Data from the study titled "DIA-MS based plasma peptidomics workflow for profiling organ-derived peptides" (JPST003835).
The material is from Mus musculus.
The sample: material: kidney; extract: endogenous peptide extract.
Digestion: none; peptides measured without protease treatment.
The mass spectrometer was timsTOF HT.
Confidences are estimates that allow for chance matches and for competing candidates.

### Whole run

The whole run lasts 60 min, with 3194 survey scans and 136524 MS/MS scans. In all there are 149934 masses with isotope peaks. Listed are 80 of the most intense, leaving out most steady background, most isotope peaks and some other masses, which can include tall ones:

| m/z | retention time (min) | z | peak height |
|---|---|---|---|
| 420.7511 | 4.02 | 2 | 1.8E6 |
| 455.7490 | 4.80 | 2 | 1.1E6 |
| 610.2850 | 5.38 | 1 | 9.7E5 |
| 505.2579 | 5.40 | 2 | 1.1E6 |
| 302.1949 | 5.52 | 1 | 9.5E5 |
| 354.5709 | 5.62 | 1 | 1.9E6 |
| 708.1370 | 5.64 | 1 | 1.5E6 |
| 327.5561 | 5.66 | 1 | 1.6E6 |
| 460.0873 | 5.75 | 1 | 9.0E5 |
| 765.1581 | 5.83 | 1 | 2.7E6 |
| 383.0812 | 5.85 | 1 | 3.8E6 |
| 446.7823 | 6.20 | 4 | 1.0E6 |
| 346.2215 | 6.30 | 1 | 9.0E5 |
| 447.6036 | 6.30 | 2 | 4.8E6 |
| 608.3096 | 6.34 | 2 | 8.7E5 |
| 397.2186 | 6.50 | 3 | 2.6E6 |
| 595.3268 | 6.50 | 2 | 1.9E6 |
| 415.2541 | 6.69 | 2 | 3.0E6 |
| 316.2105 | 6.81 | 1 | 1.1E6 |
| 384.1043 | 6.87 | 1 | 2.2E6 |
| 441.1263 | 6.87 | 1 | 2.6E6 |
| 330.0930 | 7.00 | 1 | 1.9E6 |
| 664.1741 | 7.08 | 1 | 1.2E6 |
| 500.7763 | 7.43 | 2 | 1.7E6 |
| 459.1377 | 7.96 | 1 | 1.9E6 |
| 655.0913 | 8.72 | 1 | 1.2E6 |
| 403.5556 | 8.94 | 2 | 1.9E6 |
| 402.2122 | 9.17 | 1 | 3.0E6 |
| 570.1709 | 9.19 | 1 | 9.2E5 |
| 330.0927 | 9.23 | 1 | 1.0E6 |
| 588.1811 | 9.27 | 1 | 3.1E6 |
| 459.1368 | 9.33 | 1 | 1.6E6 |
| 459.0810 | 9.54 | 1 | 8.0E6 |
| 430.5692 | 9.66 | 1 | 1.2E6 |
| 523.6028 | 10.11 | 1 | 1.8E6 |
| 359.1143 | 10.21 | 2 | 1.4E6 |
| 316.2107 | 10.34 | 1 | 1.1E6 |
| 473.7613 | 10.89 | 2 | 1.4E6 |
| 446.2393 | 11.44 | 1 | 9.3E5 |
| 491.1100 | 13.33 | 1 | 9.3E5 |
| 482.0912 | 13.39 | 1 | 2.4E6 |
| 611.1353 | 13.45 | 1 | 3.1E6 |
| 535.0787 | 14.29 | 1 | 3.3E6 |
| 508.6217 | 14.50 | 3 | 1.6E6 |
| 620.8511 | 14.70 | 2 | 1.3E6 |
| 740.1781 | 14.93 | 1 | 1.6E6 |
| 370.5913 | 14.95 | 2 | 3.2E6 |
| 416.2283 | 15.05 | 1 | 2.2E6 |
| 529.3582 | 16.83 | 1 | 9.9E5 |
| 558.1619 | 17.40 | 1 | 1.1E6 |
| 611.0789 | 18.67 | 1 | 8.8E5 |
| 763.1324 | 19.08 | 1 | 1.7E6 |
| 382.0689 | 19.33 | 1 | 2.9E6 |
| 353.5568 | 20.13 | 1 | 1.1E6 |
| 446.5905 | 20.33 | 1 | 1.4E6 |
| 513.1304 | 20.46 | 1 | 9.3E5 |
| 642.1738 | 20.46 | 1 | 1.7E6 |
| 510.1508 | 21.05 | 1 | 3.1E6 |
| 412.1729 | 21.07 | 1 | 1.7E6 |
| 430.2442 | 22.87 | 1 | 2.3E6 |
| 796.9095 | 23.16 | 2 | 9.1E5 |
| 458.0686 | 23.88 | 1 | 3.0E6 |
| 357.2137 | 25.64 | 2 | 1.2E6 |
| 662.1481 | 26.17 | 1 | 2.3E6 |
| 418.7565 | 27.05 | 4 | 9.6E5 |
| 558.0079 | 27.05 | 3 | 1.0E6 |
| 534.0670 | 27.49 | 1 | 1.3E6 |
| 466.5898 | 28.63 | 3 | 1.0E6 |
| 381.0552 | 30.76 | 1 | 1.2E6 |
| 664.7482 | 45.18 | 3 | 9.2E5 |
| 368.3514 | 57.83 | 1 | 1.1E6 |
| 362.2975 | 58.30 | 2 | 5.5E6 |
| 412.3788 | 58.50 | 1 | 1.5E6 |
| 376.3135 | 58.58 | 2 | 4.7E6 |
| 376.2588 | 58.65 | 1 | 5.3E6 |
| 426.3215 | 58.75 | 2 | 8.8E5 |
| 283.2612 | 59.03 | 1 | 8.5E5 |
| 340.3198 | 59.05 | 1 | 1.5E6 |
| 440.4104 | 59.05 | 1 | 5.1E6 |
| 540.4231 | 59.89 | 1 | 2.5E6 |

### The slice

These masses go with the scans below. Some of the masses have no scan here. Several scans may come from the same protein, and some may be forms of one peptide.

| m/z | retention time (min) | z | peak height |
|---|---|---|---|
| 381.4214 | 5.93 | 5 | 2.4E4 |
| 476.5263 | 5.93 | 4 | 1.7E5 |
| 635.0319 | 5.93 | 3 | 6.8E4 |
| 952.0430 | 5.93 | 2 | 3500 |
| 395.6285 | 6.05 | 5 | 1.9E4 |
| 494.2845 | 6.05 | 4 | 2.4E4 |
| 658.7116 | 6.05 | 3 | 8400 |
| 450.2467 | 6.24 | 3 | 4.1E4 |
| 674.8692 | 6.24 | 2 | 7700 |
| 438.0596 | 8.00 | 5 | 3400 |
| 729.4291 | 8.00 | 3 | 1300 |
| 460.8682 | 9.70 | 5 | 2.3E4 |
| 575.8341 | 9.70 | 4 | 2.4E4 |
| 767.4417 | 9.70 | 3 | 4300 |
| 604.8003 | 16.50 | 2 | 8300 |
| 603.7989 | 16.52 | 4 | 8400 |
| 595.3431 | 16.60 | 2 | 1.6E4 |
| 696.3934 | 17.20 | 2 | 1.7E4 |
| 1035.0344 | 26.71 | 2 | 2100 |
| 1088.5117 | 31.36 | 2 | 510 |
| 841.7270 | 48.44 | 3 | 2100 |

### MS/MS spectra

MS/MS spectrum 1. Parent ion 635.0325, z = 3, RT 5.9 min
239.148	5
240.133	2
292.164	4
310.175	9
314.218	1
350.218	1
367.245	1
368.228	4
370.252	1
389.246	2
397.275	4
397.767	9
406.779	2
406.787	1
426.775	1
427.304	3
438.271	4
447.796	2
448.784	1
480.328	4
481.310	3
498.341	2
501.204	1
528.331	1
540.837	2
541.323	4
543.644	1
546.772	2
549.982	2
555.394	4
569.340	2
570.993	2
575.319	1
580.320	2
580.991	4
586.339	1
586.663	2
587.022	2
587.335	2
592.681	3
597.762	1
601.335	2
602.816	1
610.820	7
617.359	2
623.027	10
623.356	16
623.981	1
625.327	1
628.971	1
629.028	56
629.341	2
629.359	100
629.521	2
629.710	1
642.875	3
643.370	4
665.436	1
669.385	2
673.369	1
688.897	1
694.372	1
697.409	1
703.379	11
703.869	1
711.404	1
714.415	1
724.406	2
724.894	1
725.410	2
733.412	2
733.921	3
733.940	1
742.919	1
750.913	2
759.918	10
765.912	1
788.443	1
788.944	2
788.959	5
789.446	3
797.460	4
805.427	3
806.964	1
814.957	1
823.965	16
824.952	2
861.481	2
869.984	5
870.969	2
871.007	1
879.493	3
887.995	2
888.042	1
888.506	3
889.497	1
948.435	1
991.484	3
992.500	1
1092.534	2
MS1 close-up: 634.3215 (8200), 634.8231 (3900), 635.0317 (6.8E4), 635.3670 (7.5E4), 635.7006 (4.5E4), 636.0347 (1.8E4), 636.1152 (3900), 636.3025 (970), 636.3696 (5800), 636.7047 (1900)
Best hit: QKKLGKKTGEGFYKYK (99%)
Source protein: Hydroxyacyl-coenzyme A dehydrogenase, mitochondrial (Hadh, Q61425)
Identified fragments:
b2-H2O 239.148
b2-NH3 240.133
y2-H2O 292.164
y2 310.175
GKK internal 314.218
b3-H2O 367.245
b3-NH3 368.228
b7-H2O^2 397.275
b7-NH3^2 397.767
KKLG internal 427.304
y3 438.271
b8-H2O^2 447.796
b4-H2O 480.328
b4-NH3 481.310
b4 498.341
b10-H2O^2 540.837
b10-NH3^2 541.323
y9^2 546.772
b11-H2O^2 569.340
y4 601.335
y10^2 610.820
p-H2O^3 629.028
p-NH3^3 629.359
b12-H2O^2 642.875
b12-NH3^2 643.370
y12-H2O^2 694.372
y12^2 703.379
b13-H2O^2 724.406
b13-NH3^2 724.894
b13^2 733.412
y13-H2O^2 750.913
y13^2 759.918
b14-NH3^2 788.944
b14-NH3^2 isotope 789.446
b14^2 797.460
y6 805.427
y14-H2O^2 814.957
y14^2 823.965
b15-H2O^2 869.984
y15-NH3^2 879.493
y8 991.484
y9 1092.534

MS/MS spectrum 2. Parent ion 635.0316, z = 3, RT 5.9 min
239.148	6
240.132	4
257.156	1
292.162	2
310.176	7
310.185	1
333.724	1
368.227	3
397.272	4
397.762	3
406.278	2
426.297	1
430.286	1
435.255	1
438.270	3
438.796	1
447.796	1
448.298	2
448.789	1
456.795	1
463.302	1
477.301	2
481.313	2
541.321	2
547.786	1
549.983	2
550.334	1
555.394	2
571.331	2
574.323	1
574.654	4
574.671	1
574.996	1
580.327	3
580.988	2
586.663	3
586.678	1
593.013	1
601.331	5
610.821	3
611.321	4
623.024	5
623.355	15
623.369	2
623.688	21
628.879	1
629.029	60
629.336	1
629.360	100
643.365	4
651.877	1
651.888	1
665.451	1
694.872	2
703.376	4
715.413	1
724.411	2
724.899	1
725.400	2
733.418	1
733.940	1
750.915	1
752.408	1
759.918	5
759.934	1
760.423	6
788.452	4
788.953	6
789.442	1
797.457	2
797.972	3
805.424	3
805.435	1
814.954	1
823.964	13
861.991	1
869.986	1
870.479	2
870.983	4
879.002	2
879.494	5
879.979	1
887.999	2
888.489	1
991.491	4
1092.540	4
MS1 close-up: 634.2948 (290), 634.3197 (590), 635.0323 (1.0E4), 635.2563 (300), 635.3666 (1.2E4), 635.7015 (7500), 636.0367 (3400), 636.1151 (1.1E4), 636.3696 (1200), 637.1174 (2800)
The same precursor as scan 1 and at about the same time. The peaks in common include that scan's y4, y6, y8, y9, y10^2, y12^2, y13^2 and y14^2.
Best hit: QKKLGKKTGEGFYKYK (99%)
Source protein: Hydroxyacyl-coenzyme A dehydrogenase, mitochondrial (Hadh, Q61425)
Identified fragments:
b2-H2O 239.148
b2-NH3 240.132
b2 257.156
y2 310.176
b6-NH3^2 333.724
b3-NH3 368.227
b7-H2O^2 397.272
b7-NH3^2 397.762
b7^2 406.278
y3 438.270
b8-H2O^2 447.796
b8^2 456.795
b4-NH3 481.313
b10-NH3^2 541.321
y4 601.331
y10^2 610.821
y10^2 isotope 611.321
p-H2O^3 629.029
p-NH3^3 629.360
b12-NH3^2 643.365
b12^2 651.877
b6-H2O 665.451
y12-NH3^2 694.872
y12^2 703.376
b13-H2O^2 724.411
b13-NH3^2 724.899
b13-NH3^2 isotope 725.400
b13^2 733.418
y13-H2O^2 750.915
y13^2 759.918
y13^2 isotope 760.423
b14-H2O^2 788.452
b14-NH3^2 788.953
b14^2 797.457
y6 805.424
y14-H2O^2 814.954
y14^2 823.964
b15-H2O^2 869.986
b15-NH3^2 870.479
b15-NH3^2 isotope 870.983
b15^2 879.002
y15-NH3^2 879.494
y15^2 887.999
y8 991.491
y9 1092.540

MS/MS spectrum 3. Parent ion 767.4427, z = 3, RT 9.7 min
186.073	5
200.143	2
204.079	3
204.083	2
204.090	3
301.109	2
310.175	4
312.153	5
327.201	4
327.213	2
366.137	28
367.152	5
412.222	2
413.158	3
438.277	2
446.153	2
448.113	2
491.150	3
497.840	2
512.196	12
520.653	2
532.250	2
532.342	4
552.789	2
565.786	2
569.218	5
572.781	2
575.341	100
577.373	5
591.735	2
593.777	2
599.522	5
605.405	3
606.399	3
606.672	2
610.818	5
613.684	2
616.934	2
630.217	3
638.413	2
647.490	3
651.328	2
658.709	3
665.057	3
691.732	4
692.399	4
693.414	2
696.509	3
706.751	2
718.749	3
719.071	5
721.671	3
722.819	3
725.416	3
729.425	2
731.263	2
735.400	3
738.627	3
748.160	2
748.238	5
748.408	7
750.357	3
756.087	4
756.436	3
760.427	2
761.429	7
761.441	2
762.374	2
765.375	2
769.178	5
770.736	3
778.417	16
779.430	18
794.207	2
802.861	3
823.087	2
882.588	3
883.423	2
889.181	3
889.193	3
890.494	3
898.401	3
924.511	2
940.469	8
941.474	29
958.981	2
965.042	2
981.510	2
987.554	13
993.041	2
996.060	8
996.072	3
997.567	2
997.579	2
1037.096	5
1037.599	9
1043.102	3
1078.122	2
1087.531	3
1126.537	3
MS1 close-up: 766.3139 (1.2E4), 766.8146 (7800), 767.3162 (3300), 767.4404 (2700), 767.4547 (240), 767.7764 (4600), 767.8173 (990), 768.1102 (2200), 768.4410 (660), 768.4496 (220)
Compared with scan 1, the neutral mass is about 397.23 Da heavier. The peaks in common include scan 1's y2, y3 and y10^2. Moved by the same mass, divided by the ion's charge: scan 1's b14^2 to 996.072 (b18^2 here).
Best hit: NLVAQKKLGKKTGEGFYKYK (90%)
Source protein: Hydroxyacyl-coenzyme A dehydrogenase, mitochondrial (Hadh, Q61425)
Identified fragments:
a2 200.143
y2 310.175
b3 327.201
y3 438.277
b10-NH3^2 532.342
y10^2 610.818
y17^3 658.709
y18^3 691.732
y19^3 729.425
y5 748.408
p-H2O^3 761.441
y17^2 987.554
b18^2 996.072
y18^2 1037.096
y18^2 isotope 1037.599

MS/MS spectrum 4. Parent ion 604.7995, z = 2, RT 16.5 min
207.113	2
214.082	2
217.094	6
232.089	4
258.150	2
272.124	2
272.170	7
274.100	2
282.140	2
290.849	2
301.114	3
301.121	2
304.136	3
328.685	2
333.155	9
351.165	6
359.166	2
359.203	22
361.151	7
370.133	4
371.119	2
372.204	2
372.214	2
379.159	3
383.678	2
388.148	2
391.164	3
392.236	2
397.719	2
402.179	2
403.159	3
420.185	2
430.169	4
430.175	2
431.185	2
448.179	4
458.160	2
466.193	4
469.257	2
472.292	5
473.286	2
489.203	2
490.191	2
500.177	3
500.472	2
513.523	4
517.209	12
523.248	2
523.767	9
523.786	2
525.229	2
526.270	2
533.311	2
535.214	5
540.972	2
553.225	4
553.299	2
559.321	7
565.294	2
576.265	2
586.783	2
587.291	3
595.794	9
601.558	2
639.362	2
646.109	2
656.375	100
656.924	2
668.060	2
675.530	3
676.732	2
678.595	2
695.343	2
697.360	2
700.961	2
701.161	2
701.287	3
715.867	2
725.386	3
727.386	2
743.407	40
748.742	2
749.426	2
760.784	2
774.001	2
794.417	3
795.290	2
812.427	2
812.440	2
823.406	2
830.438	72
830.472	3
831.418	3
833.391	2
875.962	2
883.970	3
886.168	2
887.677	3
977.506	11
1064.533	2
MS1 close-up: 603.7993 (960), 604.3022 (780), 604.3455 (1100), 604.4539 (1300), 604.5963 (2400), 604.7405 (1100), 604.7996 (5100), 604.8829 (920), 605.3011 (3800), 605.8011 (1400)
Best hit: SGSFSSPSISPR (99%)
Source protein: Microtubule-associated tumor suppressor 1 homolog (Mtus1, Q5HZI1)
Identified fragments:
b3-H2O 214.082
b3 232.089
SSP internal 272.124
y2 272.170
y6^2 328.685
a4 351.165
y3 359.203
b4-H2O 361.151
y7^2 372.204
b4 379.159
b5-H2O 448.179
b5 466.193
y4 472.292
y10-H2O^2 523.767
a6 525.229
b6-H2O 535.214
b6 553.225
y5 559.321
p-H2O^2 595.794
y6 656.375
y7-H2O 725.386
y7 743.407
y8-H2O 812.427
y8 830.438
y9 977.506
y10 1064.533

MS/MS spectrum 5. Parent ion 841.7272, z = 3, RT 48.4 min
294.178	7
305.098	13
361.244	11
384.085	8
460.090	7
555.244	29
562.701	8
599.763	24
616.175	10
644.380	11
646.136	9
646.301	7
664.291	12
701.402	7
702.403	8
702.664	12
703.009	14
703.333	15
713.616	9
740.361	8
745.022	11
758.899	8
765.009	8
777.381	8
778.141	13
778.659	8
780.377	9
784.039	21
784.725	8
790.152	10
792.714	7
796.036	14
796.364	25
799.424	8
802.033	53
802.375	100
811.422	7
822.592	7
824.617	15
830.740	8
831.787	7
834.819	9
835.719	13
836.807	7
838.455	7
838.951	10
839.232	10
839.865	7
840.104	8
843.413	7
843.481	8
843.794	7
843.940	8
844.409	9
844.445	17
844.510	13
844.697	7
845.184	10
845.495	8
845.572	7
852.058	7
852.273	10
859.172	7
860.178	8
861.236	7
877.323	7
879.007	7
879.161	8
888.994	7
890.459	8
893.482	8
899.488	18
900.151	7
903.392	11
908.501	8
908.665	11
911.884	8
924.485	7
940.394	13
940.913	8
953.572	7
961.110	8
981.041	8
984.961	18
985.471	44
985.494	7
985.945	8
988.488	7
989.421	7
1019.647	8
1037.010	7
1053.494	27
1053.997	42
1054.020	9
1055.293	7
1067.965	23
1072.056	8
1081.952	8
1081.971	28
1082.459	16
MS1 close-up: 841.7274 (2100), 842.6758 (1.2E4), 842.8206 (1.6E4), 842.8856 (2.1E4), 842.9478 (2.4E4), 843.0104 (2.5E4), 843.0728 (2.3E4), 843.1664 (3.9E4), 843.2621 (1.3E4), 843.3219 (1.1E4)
Best hit: [Acetyl]-MMIHGFQSSHQDFSFGPWKLT (90%)
Source protein: TIP41-like protein (Tiprl, Q8BH58)
Identified fragments:
b2 305.098
y3 361.244
b4 555.244
b10^2 599.763
y5 644.380
y6 701.402
y18^3 702.664
y19^3 740.361
y20^3 784.039
p-H2O^3 835.719
b15-NH3^2 903.392
b15^2 911.884
b16^2 940.394
y17^2 984.961
y18^2 1053.494
y18^2 isotope 1053.997
b18^2 1081.971

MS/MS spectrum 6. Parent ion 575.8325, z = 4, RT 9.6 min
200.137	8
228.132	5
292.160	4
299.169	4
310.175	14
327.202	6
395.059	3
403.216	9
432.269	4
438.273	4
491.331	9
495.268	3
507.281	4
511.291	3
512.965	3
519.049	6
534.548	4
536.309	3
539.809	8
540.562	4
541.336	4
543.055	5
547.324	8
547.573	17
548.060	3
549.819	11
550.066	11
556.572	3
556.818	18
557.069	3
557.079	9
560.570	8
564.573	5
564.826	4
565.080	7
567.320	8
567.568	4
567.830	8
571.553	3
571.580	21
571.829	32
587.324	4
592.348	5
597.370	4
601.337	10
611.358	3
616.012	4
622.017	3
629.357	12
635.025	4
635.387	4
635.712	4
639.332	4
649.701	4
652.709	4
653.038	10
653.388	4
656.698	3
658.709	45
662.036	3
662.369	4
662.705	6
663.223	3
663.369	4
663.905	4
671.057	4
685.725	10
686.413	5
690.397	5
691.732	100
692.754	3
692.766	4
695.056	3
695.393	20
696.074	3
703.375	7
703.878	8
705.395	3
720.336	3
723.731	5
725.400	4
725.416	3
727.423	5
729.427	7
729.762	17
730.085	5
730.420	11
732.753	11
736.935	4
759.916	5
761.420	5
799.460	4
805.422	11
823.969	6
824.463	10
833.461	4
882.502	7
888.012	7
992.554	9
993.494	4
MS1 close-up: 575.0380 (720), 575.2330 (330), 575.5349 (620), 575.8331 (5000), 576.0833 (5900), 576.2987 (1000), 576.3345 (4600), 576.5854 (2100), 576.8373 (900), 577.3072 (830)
Same neutral mass as scan 3, in a different charge state and at about the same time. Shared peaks include that scan's b3, y2, y3, y17^3, y18^3 and y19^3.
Best hit: NLVAQKKLGKKTGEGFYKYK (99%)
Source protein: Hydroxyacyl-coenzyme A dehydrogenase, mitochondrial (Hadh, Q61425)
Identified fragments:
a2 200.137
b2 228.132
VAQ internal 299.169
y2 310.175
b3 327.202
y6^2 403.216
y3 438.273
y18^4 519.049
y19^4 547.324
y19^4 isotope 547.573
p-NH3^4 571.580
p-NH3^4 isotope 571.829
y15^3 592.348
y4 601.337
y16^3 635.025
y17^3 658.709
y18^3 691.732
y12^2 703.375
y12^2 isotope 703.878
y19^3 729.427
y19^3 isotope 729.762
y13^2 759.916
y6 805.422
y14^2 823.969
y15^2 888.012

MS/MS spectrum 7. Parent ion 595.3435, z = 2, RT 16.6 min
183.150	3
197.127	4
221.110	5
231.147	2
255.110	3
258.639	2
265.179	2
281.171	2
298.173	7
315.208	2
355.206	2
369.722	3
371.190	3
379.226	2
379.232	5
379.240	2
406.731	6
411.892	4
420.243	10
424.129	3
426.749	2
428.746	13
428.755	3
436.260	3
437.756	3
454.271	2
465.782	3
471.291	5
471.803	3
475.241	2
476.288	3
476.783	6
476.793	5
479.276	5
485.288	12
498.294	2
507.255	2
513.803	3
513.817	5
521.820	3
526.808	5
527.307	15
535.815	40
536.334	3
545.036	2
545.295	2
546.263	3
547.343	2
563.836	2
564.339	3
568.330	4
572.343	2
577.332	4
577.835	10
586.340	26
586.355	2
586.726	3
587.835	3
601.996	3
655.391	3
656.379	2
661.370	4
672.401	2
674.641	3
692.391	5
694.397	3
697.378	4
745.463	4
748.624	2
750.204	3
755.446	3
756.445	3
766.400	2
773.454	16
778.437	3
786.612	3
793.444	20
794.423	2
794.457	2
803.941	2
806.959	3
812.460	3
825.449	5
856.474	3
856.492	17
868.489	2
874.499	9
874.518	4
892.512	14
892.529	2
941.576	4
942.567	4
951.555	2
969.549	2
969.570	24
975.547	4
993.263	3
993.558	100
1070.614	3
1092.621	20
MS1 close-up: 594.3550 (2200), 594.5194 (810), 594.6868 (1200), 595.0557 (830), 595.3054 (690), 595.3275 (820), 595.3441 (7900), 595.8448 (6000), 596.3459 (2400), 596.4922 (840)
Best hit: PVTVTRTTITT (99%)
Source protein: Myeloid-associated differentiation marker (Myadm, O35682)
Identified fragments:
b2 197.127
y2 221.110
b3 298.173
b4-H2O 379.232
b8^2 428.746
y8-H2O^2 437.756
b9-H2O^2 476.288
b9-NH3^2 476.783
b9^2 485.288
b5 498.294
b10-H2O^2 526.808
b10-NH3^2 527.307
b10^2 535.815
p-H2O^2 586.340
y6 692.391
b7 755.446
y7 793.444
b8 856.492
y8-H2O 874.499
y8 892.512
a9 941.576
b9-H2O 951.555
b9 969.570
y9-H2O 975.547
y9 993.558
b10 1070.614
y10 1092.621

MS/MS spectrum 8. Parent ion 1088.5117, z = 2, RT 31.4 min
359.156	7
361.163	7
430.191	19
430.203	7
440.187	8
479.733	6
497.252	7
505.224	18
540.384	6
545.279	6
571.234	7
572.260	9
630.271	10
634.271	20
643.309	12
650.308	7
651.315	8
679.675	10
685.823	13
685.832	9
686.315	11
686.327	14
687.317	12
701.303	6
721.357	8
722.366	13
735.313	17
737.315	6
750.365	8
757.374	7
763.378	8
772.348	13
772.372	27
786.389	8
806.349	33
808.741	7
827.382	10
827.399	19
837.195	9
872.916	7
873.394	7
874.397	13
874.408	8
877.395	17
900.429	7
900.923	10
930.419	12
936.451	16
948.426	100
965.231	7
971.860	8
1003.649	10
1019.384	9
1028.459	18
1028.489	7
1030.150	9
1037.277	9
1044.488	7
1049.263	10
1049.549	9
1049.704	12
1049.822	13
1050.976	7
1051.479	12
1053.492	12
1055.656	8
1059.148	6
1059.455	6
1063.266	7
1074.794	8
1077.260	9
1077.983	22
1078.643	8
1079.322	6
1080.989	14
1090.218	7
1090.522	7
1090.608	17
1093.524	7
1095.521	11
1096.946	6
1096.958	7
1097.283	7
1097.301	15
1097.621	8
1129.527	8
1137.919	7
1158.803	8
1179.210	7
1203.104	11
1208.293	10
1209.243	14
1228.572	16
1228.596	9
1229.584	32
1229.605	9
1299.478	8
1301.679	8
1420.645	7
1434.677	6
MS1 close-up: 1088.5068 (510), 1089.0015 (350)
Best hit: [Acetyl]-SAEREAAEAATVAAATEAGAETG (99%)
Source protein: Synaptic vesicle membrane protein VAT-1 homolog (Vat1, Q62465)
Identified fragments:
y4-H2O 359.156
y6 505.224
y7 634.271
b13^2 650.308
b14^2 685.832
b6 686.315
b15^2 721.357
y8 735.313
y9 806.349
b17-H2O^2 827.382
y10 877.395
b19^2 900.429
b19^2 isotope 900.923
y11-H2O 930.419
y11 948.426
b10 1028.459
b22^2 1050.976
b22^2 isotope 1051.479
b11 1129.527
b12 1228.572

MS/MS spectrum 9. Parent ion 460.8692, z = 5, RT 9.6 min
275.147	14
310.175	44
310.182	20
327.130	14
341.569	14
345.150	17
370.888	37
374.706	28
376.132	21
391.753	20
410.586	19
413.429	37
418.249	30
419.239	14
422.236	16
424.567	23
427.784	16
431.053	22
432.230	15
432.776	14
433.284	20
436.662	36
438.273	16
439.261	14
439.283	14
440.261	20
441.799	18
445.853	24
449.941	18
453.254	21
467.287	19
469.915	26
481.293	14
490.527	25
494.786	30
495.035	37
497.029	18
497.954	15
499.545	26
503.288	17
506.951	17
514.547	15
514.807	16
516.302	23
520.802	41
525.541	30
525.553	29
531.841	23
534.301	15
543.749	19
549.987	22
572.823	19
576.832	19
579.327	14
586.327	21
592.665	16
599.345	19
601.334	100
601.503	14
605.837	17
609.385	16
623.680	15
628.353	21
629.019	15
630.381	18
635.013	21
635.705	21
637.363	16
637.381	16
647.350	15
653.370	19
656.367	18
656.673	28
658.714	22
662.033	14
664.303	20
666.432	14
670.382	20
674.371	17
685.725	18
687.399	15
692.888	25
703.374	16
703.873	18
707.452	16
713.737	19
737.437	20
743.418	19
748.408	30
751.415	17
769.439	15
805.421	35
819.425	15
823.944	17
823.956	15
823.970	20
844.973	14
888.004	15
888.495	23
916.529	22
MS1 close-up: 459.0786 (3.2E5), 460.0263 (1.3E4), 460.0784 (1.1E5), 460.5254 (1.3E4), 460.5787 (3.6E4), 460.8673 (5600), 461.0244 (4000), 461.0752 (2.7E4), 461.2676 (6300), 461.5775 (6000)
The same neutral mass as scan 3, at another charge and at about the same time. The peaks in common include scan 3's y2, y3, y5 and y17^3.
Best hit: NLVAQKKLGKKTGEGFYKYK (99%)
Source protein: Hydroxyacyl-coenzyme A dehydrogenase, mitochondrial (Hadh, Q61425)
Identified fragments:
y2 310.175
y5^2 374.706
b7^2 391.753
y3 438.273
b8-H2O^2 439.283
y13^3 506.951
b10-H2O^2 531.841
y4 601.334
b6-NH3 637.363
y17^3 658.714
y12^2 703.374
y12^2 isotope 703.873
y5 748.408
y13-NH3^2 751.415
y6 805.421
y14^2 823.970
y15^2 888.004

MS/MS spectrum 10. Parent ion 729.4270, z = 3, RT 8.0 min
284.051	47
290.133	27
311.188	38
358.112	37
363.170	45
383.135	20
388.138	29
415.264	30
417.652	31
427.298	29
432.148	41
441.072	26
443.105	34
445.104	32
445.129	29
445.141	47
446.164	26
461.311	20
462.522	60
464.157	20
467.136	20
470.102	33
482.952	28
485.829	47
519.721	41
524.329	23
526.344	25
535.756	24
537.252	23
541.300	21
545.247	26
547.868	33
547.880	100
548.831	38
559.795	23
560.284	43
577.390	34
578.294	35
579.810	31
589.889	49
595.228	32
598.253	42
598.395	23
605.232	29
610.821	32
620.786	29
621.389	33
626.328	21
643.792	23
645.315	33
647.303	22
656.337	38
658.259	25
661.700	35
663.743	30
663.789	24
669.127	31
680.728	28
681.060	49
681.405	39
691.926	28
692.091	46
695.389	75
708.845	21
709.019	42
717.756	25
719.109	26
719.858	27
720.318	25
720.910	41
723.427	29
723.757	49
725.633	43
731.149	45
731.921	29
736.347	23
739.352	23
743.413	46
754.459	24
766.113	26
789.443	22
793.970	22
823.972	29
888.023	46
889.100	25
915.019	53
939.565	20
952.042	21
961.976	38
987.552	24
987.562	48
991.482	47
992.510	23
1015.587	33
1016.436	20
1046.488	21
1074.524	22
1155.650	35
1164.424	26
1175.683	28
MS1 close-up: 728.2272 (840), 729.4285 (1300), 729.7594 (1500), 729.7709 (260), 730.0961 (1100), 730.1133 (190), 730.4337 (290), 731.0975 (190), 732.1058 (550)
Relative to scan 1, the neutral mass is about 283.18 Da heavier. The peaks in common include scan 1's y8, y10^2 and y14^2.
Best hit: LVAQKKLGKKTGEGFYKYK (90%)
Source protein: Hydroxyacyl-coenzyme A dehydrogenase, mitochondrial (Hadh, Q61425)
Identified fragments:
b10^2 547.880
b11-NH3^2 589.889
b11^2 598.395
y10^2 610.821
p-H2O^3 723.427
p-NH3^3 723.757
y14^2 823.972
y15^2 888.023
y16^2 952.042
y17^2 987.562
y8 991.482
y9-H2O 1074.524

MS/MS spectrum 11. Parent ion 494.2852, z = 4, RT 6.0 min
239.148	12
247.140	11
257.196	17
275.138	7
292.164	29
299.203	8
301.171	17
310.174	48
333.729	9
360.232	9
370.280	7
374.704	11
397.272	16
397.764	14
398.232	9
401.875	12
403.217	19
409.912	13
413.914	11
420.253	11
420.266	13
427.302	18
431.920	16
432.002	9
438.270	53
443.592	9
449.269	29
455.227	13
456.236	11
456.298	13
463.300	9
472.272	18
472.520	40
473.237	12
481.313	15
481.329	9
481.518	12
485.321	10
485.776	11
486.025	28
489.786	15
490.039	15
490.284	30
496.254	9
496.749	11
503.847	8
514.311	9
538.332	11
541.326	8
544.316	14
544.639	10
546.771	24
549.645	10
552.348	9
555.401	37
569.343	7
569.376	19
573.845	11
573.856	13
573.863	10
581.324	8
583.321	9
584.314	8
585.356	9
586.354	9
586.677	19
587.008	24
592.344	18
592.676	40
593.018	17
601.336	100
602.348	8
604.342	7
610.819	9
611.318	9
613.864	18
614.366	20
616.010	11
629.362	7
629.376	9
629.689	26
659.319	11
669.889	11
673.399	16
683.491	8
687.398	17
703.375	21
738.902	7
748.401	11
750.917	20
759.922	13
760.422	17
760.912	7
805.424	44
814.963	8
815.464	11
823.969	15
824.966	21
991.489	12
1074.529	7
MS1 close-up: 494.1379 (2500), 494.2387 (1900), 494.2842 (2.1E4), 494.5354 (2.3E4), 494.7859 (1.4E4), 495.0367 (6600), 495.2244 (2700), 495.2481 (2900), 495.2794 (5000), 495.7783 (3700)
Compared with scan 1, this peptide measures about 71.04 Da heavier. The peaks in common include that scan's y4, y6, y8, y9^2, y10^2, y12^2, y13^2 and y14^2. Shifted by that mass: scan 1's b4 to 569.376 (b5 here).
Best hit: AQKKLGKKTGEGFYKYK (99%)
Source protein: Hydroxyacyl-coenzyme A dehydrogenase, mitochondrial (Hadh, Q61425)
Identified fragments:
y2-H2O 292.164
y4^2 301.171
y2 310.174
KKL internal 370.280
y5^2 374.704
y6^2 403.217
KKLG internal 427.302
y3 438.270
YKY internal 455.227
b4 456.298
p-H2O^4 489.786
p-H2O^4 isotope 490.039
y8^2 496.254
y9^2 546.771
y14^3 549.645
b5-NH3 552.348
b5 569.376
y4-H2O 583.321
y4-NH3 584.314
b11^2 585.356
y15^3 592.344
y4 601.336
y10^2 610.819
y10^2 isotope 611.318
b12^2 613.864
b12^2 isotope 614.366
b13^2 687.398
y12^2 703.375
y5 748.401
y13-H2O^2 750.917
y13^2 759.922
b14-NH3^2 760.422
y6 805.424
y14-H2O^2 814.963
y14-NH3^2 815.464
y14^2 823.969
y8 991.489
y9-H2O 1074.529

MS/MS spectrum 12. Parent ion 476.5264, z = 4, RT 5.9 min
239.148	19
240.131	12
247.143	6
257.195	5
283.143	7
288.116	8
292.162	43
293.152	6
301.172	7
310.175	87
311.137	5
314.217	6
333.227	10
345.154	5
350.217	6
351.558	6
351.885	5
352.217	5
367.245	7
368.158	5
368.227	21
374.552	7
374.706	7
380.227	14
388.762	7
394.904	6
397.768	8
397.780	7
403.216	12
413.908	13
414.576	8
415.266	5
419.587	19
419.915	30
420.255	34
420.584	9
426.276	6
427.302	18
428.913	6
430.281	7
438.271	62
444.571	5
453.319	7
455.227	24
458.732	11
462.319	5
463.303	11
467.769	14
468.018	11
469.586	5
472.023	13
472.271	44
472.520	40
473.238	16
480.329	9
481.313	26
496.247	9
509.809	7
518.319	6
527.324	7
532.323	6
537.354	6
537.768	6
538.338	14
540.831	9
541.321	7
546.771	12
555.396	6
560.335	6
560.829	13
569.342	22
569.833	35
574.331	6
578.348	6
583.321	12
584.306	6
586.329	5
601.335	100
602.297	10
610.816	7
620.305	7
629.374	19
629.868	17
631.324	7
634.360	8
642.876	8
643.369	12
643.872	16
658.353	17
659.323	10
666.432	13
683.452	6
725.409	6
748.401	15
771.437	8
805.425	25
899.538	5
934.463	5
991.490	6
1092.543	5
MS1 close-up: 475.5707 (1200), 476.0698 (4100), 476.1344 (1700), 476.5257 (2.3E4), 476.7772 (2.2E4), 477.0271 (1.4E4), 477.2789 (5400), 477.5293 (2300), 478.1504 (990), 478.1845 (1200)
The same neutral mass as scan 1, in a different charge state and at about the same time. Shared peaks include that scan's y2, y3, y4, y6, y8, y9, y9^2 and y10^2.
Best hit: QKKLGKKTGEGFYKYK (99%)
Source protein: Hydroxyacyl-coenzyme A dehydrogenase, mitochondrial (Hadh, Q61425)
Identified fragments:
b2-H2O 239.148
b2-NH3 240.131
KK internal 257.195
FY-CO internal 283.143
y2-NH3 293.152
y4^2 301.172
y2 310.175
FY internal 311.137
GKK internal 314.217
b6-H2O^2 333.227
b3-H2O 367.245
GFY internal 368.158
b3-NH3 368.227
y5^2 374.706
b7-NH3^2 397.768
y6^2 403.216
GKKT internal 415.266
KKLG internal 427.302
y3 438.271
YKY internal 455.227
y7-H2O^2 458.732
p-H2O^4 472.023
p-NH3^4 472.271
p-NH3^4 isotope 472.520
b4-H2O 480.329
b4-NH3 481.313
y8^2 496.247
b5-H2O 537.354
y9-H2O^2 537.768
b5-NH3 538.338
b10-H2O^2 540.831
b10-NH3^2 541.321
y9^2 546.771
b11-H2O^2 569.342
b11-NH3^2 569.833
b11^2 578.348
y4-H2O 583.321
y4-NH3 584.306
b15^3 586.329
y4 601.335
y10-NH3^2 602.297
y10^2 610.816
b12-H2O^2 642.876
b12-NH3^2 643.369
b12-NH3^2 isotope 643.872
b6-NH3 666.432
b6 683.452
y5 748.401
y6 805.425
y7 934.463
y8 991.490
y9 1092.543

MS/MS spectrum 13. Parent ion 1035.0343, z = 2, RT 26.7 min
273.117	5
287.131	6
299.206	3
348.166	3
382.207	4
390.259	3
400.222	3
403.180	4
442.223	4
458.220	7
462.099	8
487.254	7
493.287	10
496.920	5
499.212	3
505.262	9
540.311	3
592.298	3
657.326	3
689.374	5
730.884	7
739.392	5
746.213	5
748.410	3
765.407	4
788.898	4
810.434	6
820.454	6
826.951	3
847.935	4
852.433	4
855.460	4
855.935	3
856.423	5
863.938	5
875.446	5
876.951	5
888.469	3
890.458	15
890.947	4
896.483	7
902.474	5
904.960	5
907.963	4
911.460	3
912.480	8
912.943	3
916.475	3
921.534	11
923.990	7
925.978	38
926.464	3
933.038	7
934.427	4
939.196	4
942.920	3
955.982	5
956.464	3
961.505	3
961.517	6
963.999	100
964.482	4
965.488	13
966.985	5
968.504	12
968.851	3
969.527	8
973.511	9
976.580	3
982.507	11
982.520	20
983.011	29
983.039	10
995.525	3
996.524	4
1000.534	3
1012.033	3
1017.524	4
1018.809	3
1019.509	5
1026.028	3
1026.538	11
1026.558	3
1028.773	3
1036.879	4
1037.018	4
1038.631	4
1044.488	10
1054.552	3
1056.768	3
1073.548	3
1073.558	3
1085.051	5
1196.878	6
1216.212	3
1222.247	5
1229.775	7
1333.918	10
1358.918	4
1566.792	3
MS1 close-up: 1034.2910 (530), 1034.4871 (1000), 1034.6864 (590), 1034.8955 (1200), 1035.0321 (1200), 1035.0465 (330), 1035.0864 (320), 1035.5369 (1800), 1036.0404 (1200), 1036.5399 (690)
Best hit: AAPPRPGTFTPTPSVSSQALS (99%)
Source protein: Endothelial cell-selective adhesion molecule (Esam, Q925F2)
Identified fragments:
y4-H2O 400.222
y5-H2O 487.254
b5 493.287
y5 505.262
y6 592.298
b15-NH3^2 730.884
b15^2 739.392
b8 748.410
y9 875.446
b18^2 890.458
b19^2 925.978
y19^2 963.999
b20-H2O^2 973.511
b20^2 982.520
b10 996.524
p-H2O^2 1026.028
y11 1073.548

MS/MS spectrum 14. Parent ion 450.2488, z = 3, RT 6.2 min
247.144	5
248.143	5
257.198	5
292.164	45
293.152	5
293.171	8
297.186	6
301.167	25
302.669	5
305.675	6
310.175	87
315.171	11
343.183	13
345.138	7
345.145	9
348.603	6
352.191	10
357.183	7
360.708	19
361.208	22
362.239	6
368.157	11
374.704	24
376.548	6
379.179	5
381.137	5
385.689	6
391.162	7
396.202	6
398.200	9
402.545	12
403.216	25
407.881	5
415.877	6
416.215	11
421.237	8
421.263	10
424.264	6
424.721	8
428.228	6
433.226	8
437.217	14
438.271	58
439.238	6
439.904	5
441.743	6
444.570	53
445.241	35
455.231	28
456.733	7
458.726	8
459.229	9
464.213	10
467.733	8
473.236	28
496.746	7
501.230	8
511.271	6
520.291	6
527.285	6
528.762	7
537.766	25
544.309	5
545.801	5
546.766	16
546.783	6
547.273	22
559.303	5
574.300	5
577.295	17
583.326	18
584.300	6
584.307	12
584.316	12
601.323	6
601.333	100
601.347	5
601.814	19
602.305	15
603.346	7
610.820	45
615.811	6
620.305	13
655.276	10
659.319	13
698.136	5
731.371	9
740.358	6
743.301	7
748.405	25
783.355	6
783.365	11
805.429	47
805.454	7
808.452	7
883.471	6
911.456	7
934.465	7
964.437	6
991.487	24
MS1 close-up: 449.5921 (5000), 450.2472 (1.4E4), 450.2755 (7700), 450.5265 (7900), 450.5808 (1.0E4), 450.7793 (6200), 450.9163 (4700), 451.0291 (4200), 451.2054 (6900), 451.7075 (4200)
Compared with scan 2, this peptide measures about 554.35 Da lighter. Recurring here: scan 2's y2, y3, y6, y8 and y10^2. Moved by the same mass, divided by the ion's charge: that scan's b12^2 to 374.704 (b7^2 here), b14^2 to 520.291 (b9^2 here), b15^2 to 601.814 (b10^2 here).
Best hit: KKTGEGFYKYK (99%)
Source protein: Hydroxyacyl-coenzyme A dehydrogenase, mitochondrial (Hadh, Q61425)
Identified fragments:
b2 257.198
b6-H2O^2 292.164
y2-NH3 293.152
b6^2 301.167
y2 310.175
TGEG internal 345.138
b7^2 374.704
GEGF internal 391.162
y6^2 403.216
KTGE internal 416.215
y3-NH3 421.237
y3 438.271
p-NH3^3 444.570
YKY internal 455.231
y7-H2O^2 458.726
y7-NH3^2 459.229
y7^2 467.733
b9-H2O^2 511.271
b9^2 520.291
b5-NH3 527.285
y9-H2O^2 537.766
b5 544.309
y9^2 546.766
b6-H2O 583.326
b6-NH3 584.307
b6 601.333
b10^2 601.814
y10-NH3^2 602.305
y10^2 610.820
b7-NH3 731.371
b7 748.405
y6 805.429
a8 883.471
b8 911.456
y7 934.465
y8 991.487

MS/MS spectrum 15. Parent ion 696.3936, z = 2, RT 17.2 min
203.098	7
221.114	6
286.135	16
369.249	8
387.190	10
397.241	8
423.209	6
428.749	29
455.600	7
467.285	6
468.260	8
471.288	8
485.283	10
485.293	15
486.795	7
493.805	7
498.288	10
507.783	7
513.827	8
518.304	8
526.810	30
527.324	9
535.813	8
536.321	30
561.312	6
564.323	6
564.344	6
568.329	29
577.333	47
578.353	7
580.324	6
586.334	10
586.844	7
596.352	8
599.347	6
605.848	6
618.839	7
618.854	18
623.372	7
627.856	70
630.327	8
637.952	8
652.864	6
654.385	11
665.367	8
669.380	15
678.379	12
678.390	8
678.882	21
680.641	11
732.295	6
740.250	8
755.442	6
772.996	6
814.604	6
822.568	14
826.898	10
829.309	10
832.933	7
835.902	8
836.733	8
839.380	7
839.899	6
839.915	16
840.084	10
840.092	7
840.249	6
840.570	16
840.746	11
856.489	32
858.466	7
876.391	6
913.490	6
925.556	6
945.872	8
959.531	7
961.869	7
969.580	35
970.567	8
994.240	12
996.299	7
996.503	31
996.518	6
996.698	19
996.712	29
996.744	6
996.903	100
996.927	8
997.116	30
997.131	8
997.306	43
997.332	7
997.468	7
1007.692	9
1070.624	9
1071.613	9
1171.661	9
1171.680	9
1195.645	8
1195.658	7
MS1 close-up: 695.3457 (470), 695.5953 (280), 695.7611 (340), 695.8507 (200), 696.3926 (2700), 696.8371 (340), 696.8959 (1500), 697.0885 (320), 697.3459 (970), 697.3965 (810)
Against scan 7, the neutral mass is about 202.10 Da heavier. Shared peaks include that scan's b7, b8, b8^2, b9, b9^2, b10, b10^2 and y2. Moved by the same mass: scan 7's y9 to 1195.658 (y11 here).
Best hit: PVTVTRTTITTTT (99%)
Source protein: Myeloid-associated differentiation marker (Myadm, O35682)
Identified fragments:
y2 221.114
a4 369.249
b4 397.241
y4 423.209
b8^2 428.749
b9^2 485.293
b5 498.288
b10-H2O^2 526.810
b10^2 535.813
b11-H2O^2 577.333
b11^2 586.334
b12-H2O^2 627.856
b6 654.385
b7 755.442
b8 856.489
b9 969.580
b10 1070.624
b11 1171.661
y11 1195.658

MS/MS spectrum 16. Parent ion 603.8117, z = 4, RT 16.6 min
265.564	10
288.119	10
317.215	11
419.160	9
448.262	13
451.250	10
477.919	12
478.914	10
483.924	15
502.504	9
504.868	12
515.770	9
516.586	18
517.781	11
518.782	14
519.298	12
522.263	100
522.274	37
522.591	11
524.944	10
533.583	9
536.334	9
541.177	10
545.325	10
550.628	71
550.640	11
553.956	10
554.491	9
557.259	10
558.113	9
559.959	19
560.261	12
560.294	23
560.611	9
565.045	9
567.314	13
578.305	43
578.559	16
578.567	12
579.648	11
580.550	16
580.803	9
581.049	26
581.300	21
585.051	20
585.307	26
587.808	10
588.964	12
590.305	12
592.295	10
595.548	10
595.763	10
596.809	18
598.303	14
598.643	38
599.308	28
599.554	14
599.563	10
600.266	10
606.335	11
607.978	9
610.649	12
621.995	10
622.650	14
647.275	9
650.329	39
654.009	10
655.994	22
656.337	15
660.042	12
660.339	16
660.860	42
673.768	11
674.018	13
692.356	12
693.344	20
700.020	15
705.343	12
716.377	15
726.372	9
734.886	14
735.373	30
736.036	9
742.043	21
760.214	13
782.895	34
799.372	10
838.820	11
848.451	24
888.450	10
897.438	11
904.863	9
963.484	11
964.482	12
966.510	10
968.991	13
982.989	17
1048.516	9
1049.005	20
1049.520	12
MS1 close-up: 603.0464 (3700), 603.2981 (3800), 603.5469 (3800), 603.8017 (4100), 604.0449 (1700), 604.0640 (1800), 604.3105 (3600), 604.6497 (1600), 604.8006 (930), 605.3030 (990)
Best hit: AVRLHERGDASKEDIDTAMKLG (99%)
Source protein: Hydroxyacyl-coenzyme A dehydrogenase, mitochondrial (Hadh, Q61425)
Identified fragments:
DTA internal 288.119
y3 317.215
DTAM internal 419.160
y4 448.262
b13^3 483.924
b9^2 517.781
y5 519.298
b14^3 522.263
b15^3 559.959
b15^3 isotope 560.294
b11-H2O^2 587.808
b11^2 596.809
b16^3 598.303
p-H2O^4 599.308
p-NH3^4 599.554
p-H2O^4 isotope 599.563
b12^2 660.860
b13-H2O^2 716.377
y7 735.373
b20^3 742.043
b14^2 782.895
y8 848.451
b16-NH3^2 888.450
y9 963.484
y9 isotope 964.482
b18^2 982.989
b19^2 1048.516

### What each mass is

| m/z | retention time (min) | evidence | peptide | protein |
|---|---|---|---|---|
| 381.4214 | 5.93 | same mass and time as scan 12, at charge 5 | QKKLGKKTGEGFYKYK | Hadh |
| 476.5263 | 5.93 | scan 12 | QKKLGKKTGEGFYKYK | Hadh |
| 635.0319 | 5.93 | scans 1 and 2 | QKKLGKKTGEGFYKYK | Hadh |
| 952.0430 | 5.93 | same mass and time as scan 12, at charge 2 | QKKLGKKTGEGFYKYK | Hadh |
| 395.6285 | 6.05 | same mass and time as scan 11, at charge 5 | AQKKLGKKTGEGFYKYK | Hadh |
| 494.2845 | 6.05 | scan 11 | AQKKLGKKTGEGFYKYK | Hadh |
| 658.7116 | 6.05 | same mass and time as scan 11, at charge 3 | AQKKLGKKTGEGFYKYK | Hadh |
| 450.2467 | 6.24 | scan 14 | KKTGEGFYKYK | Hadh |
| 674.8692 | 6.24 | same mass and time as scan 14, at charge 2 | KKTGEGFYKYK | Hadh |
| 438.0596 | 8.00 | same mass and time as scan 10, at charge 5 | LVAQKKLGKKTGEGFYKYK | Hadh |
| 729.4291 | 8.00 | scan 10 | LVAQKKLGKKTGEGFYKYK | Hadh |
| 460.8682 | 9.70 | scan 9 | NLVAQKKLGKKTGEGFYKYK | Hadh |
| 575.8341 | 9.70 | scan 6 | NLVAQKKLGKKTGEGFYKYK | Hadh |
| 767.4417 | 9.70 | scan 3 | NLVAQKKLGKKTGEGFYKYK | Hadh |
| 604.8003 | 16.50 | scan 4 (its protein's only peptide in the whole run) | SGSFSSPSISPR | Mtus1 (rests on one peptide) |
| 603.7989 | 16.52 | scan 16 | AVRLHERGDASKEDIDTAMKLG | Hadh |
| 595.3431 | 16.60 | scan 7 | PVTVTRTTITT | Myadm |
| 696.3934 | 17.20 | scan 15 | PVTVTRTTITTTT | Myadm |
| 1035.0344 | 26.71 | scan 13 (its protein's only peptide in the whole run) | AAPPRPGTFTPTPSVSSQALS | Esam (rests on one peptide) |
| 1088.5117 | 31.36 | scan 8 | [Acetyl]-SAEREAAEAATVAAATEAGAETG | Vat1 |
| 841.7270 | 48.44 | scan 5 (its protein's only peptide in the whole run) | [Acetyl]-MMIHGFQSSHQDFSFGPWKLT | Tiprl (rests on one peptide) |

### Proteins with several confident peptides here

- Scans 1, 2, 3, 6, 9, 10, 11, 12, 14 and 16: 6 peptides of Hydroxyacyl-coenzyme A dehydrogenase, mitochondrial (Hadh, Q61425). These scans cover residues 230-251 and 295-314 of its 314 residues.
- Scans 7 and 15: 2 peptides of Myeloid-associated differentiation marker (Myadm, O35682). These scans cover residues 2-14 of its 320 residues.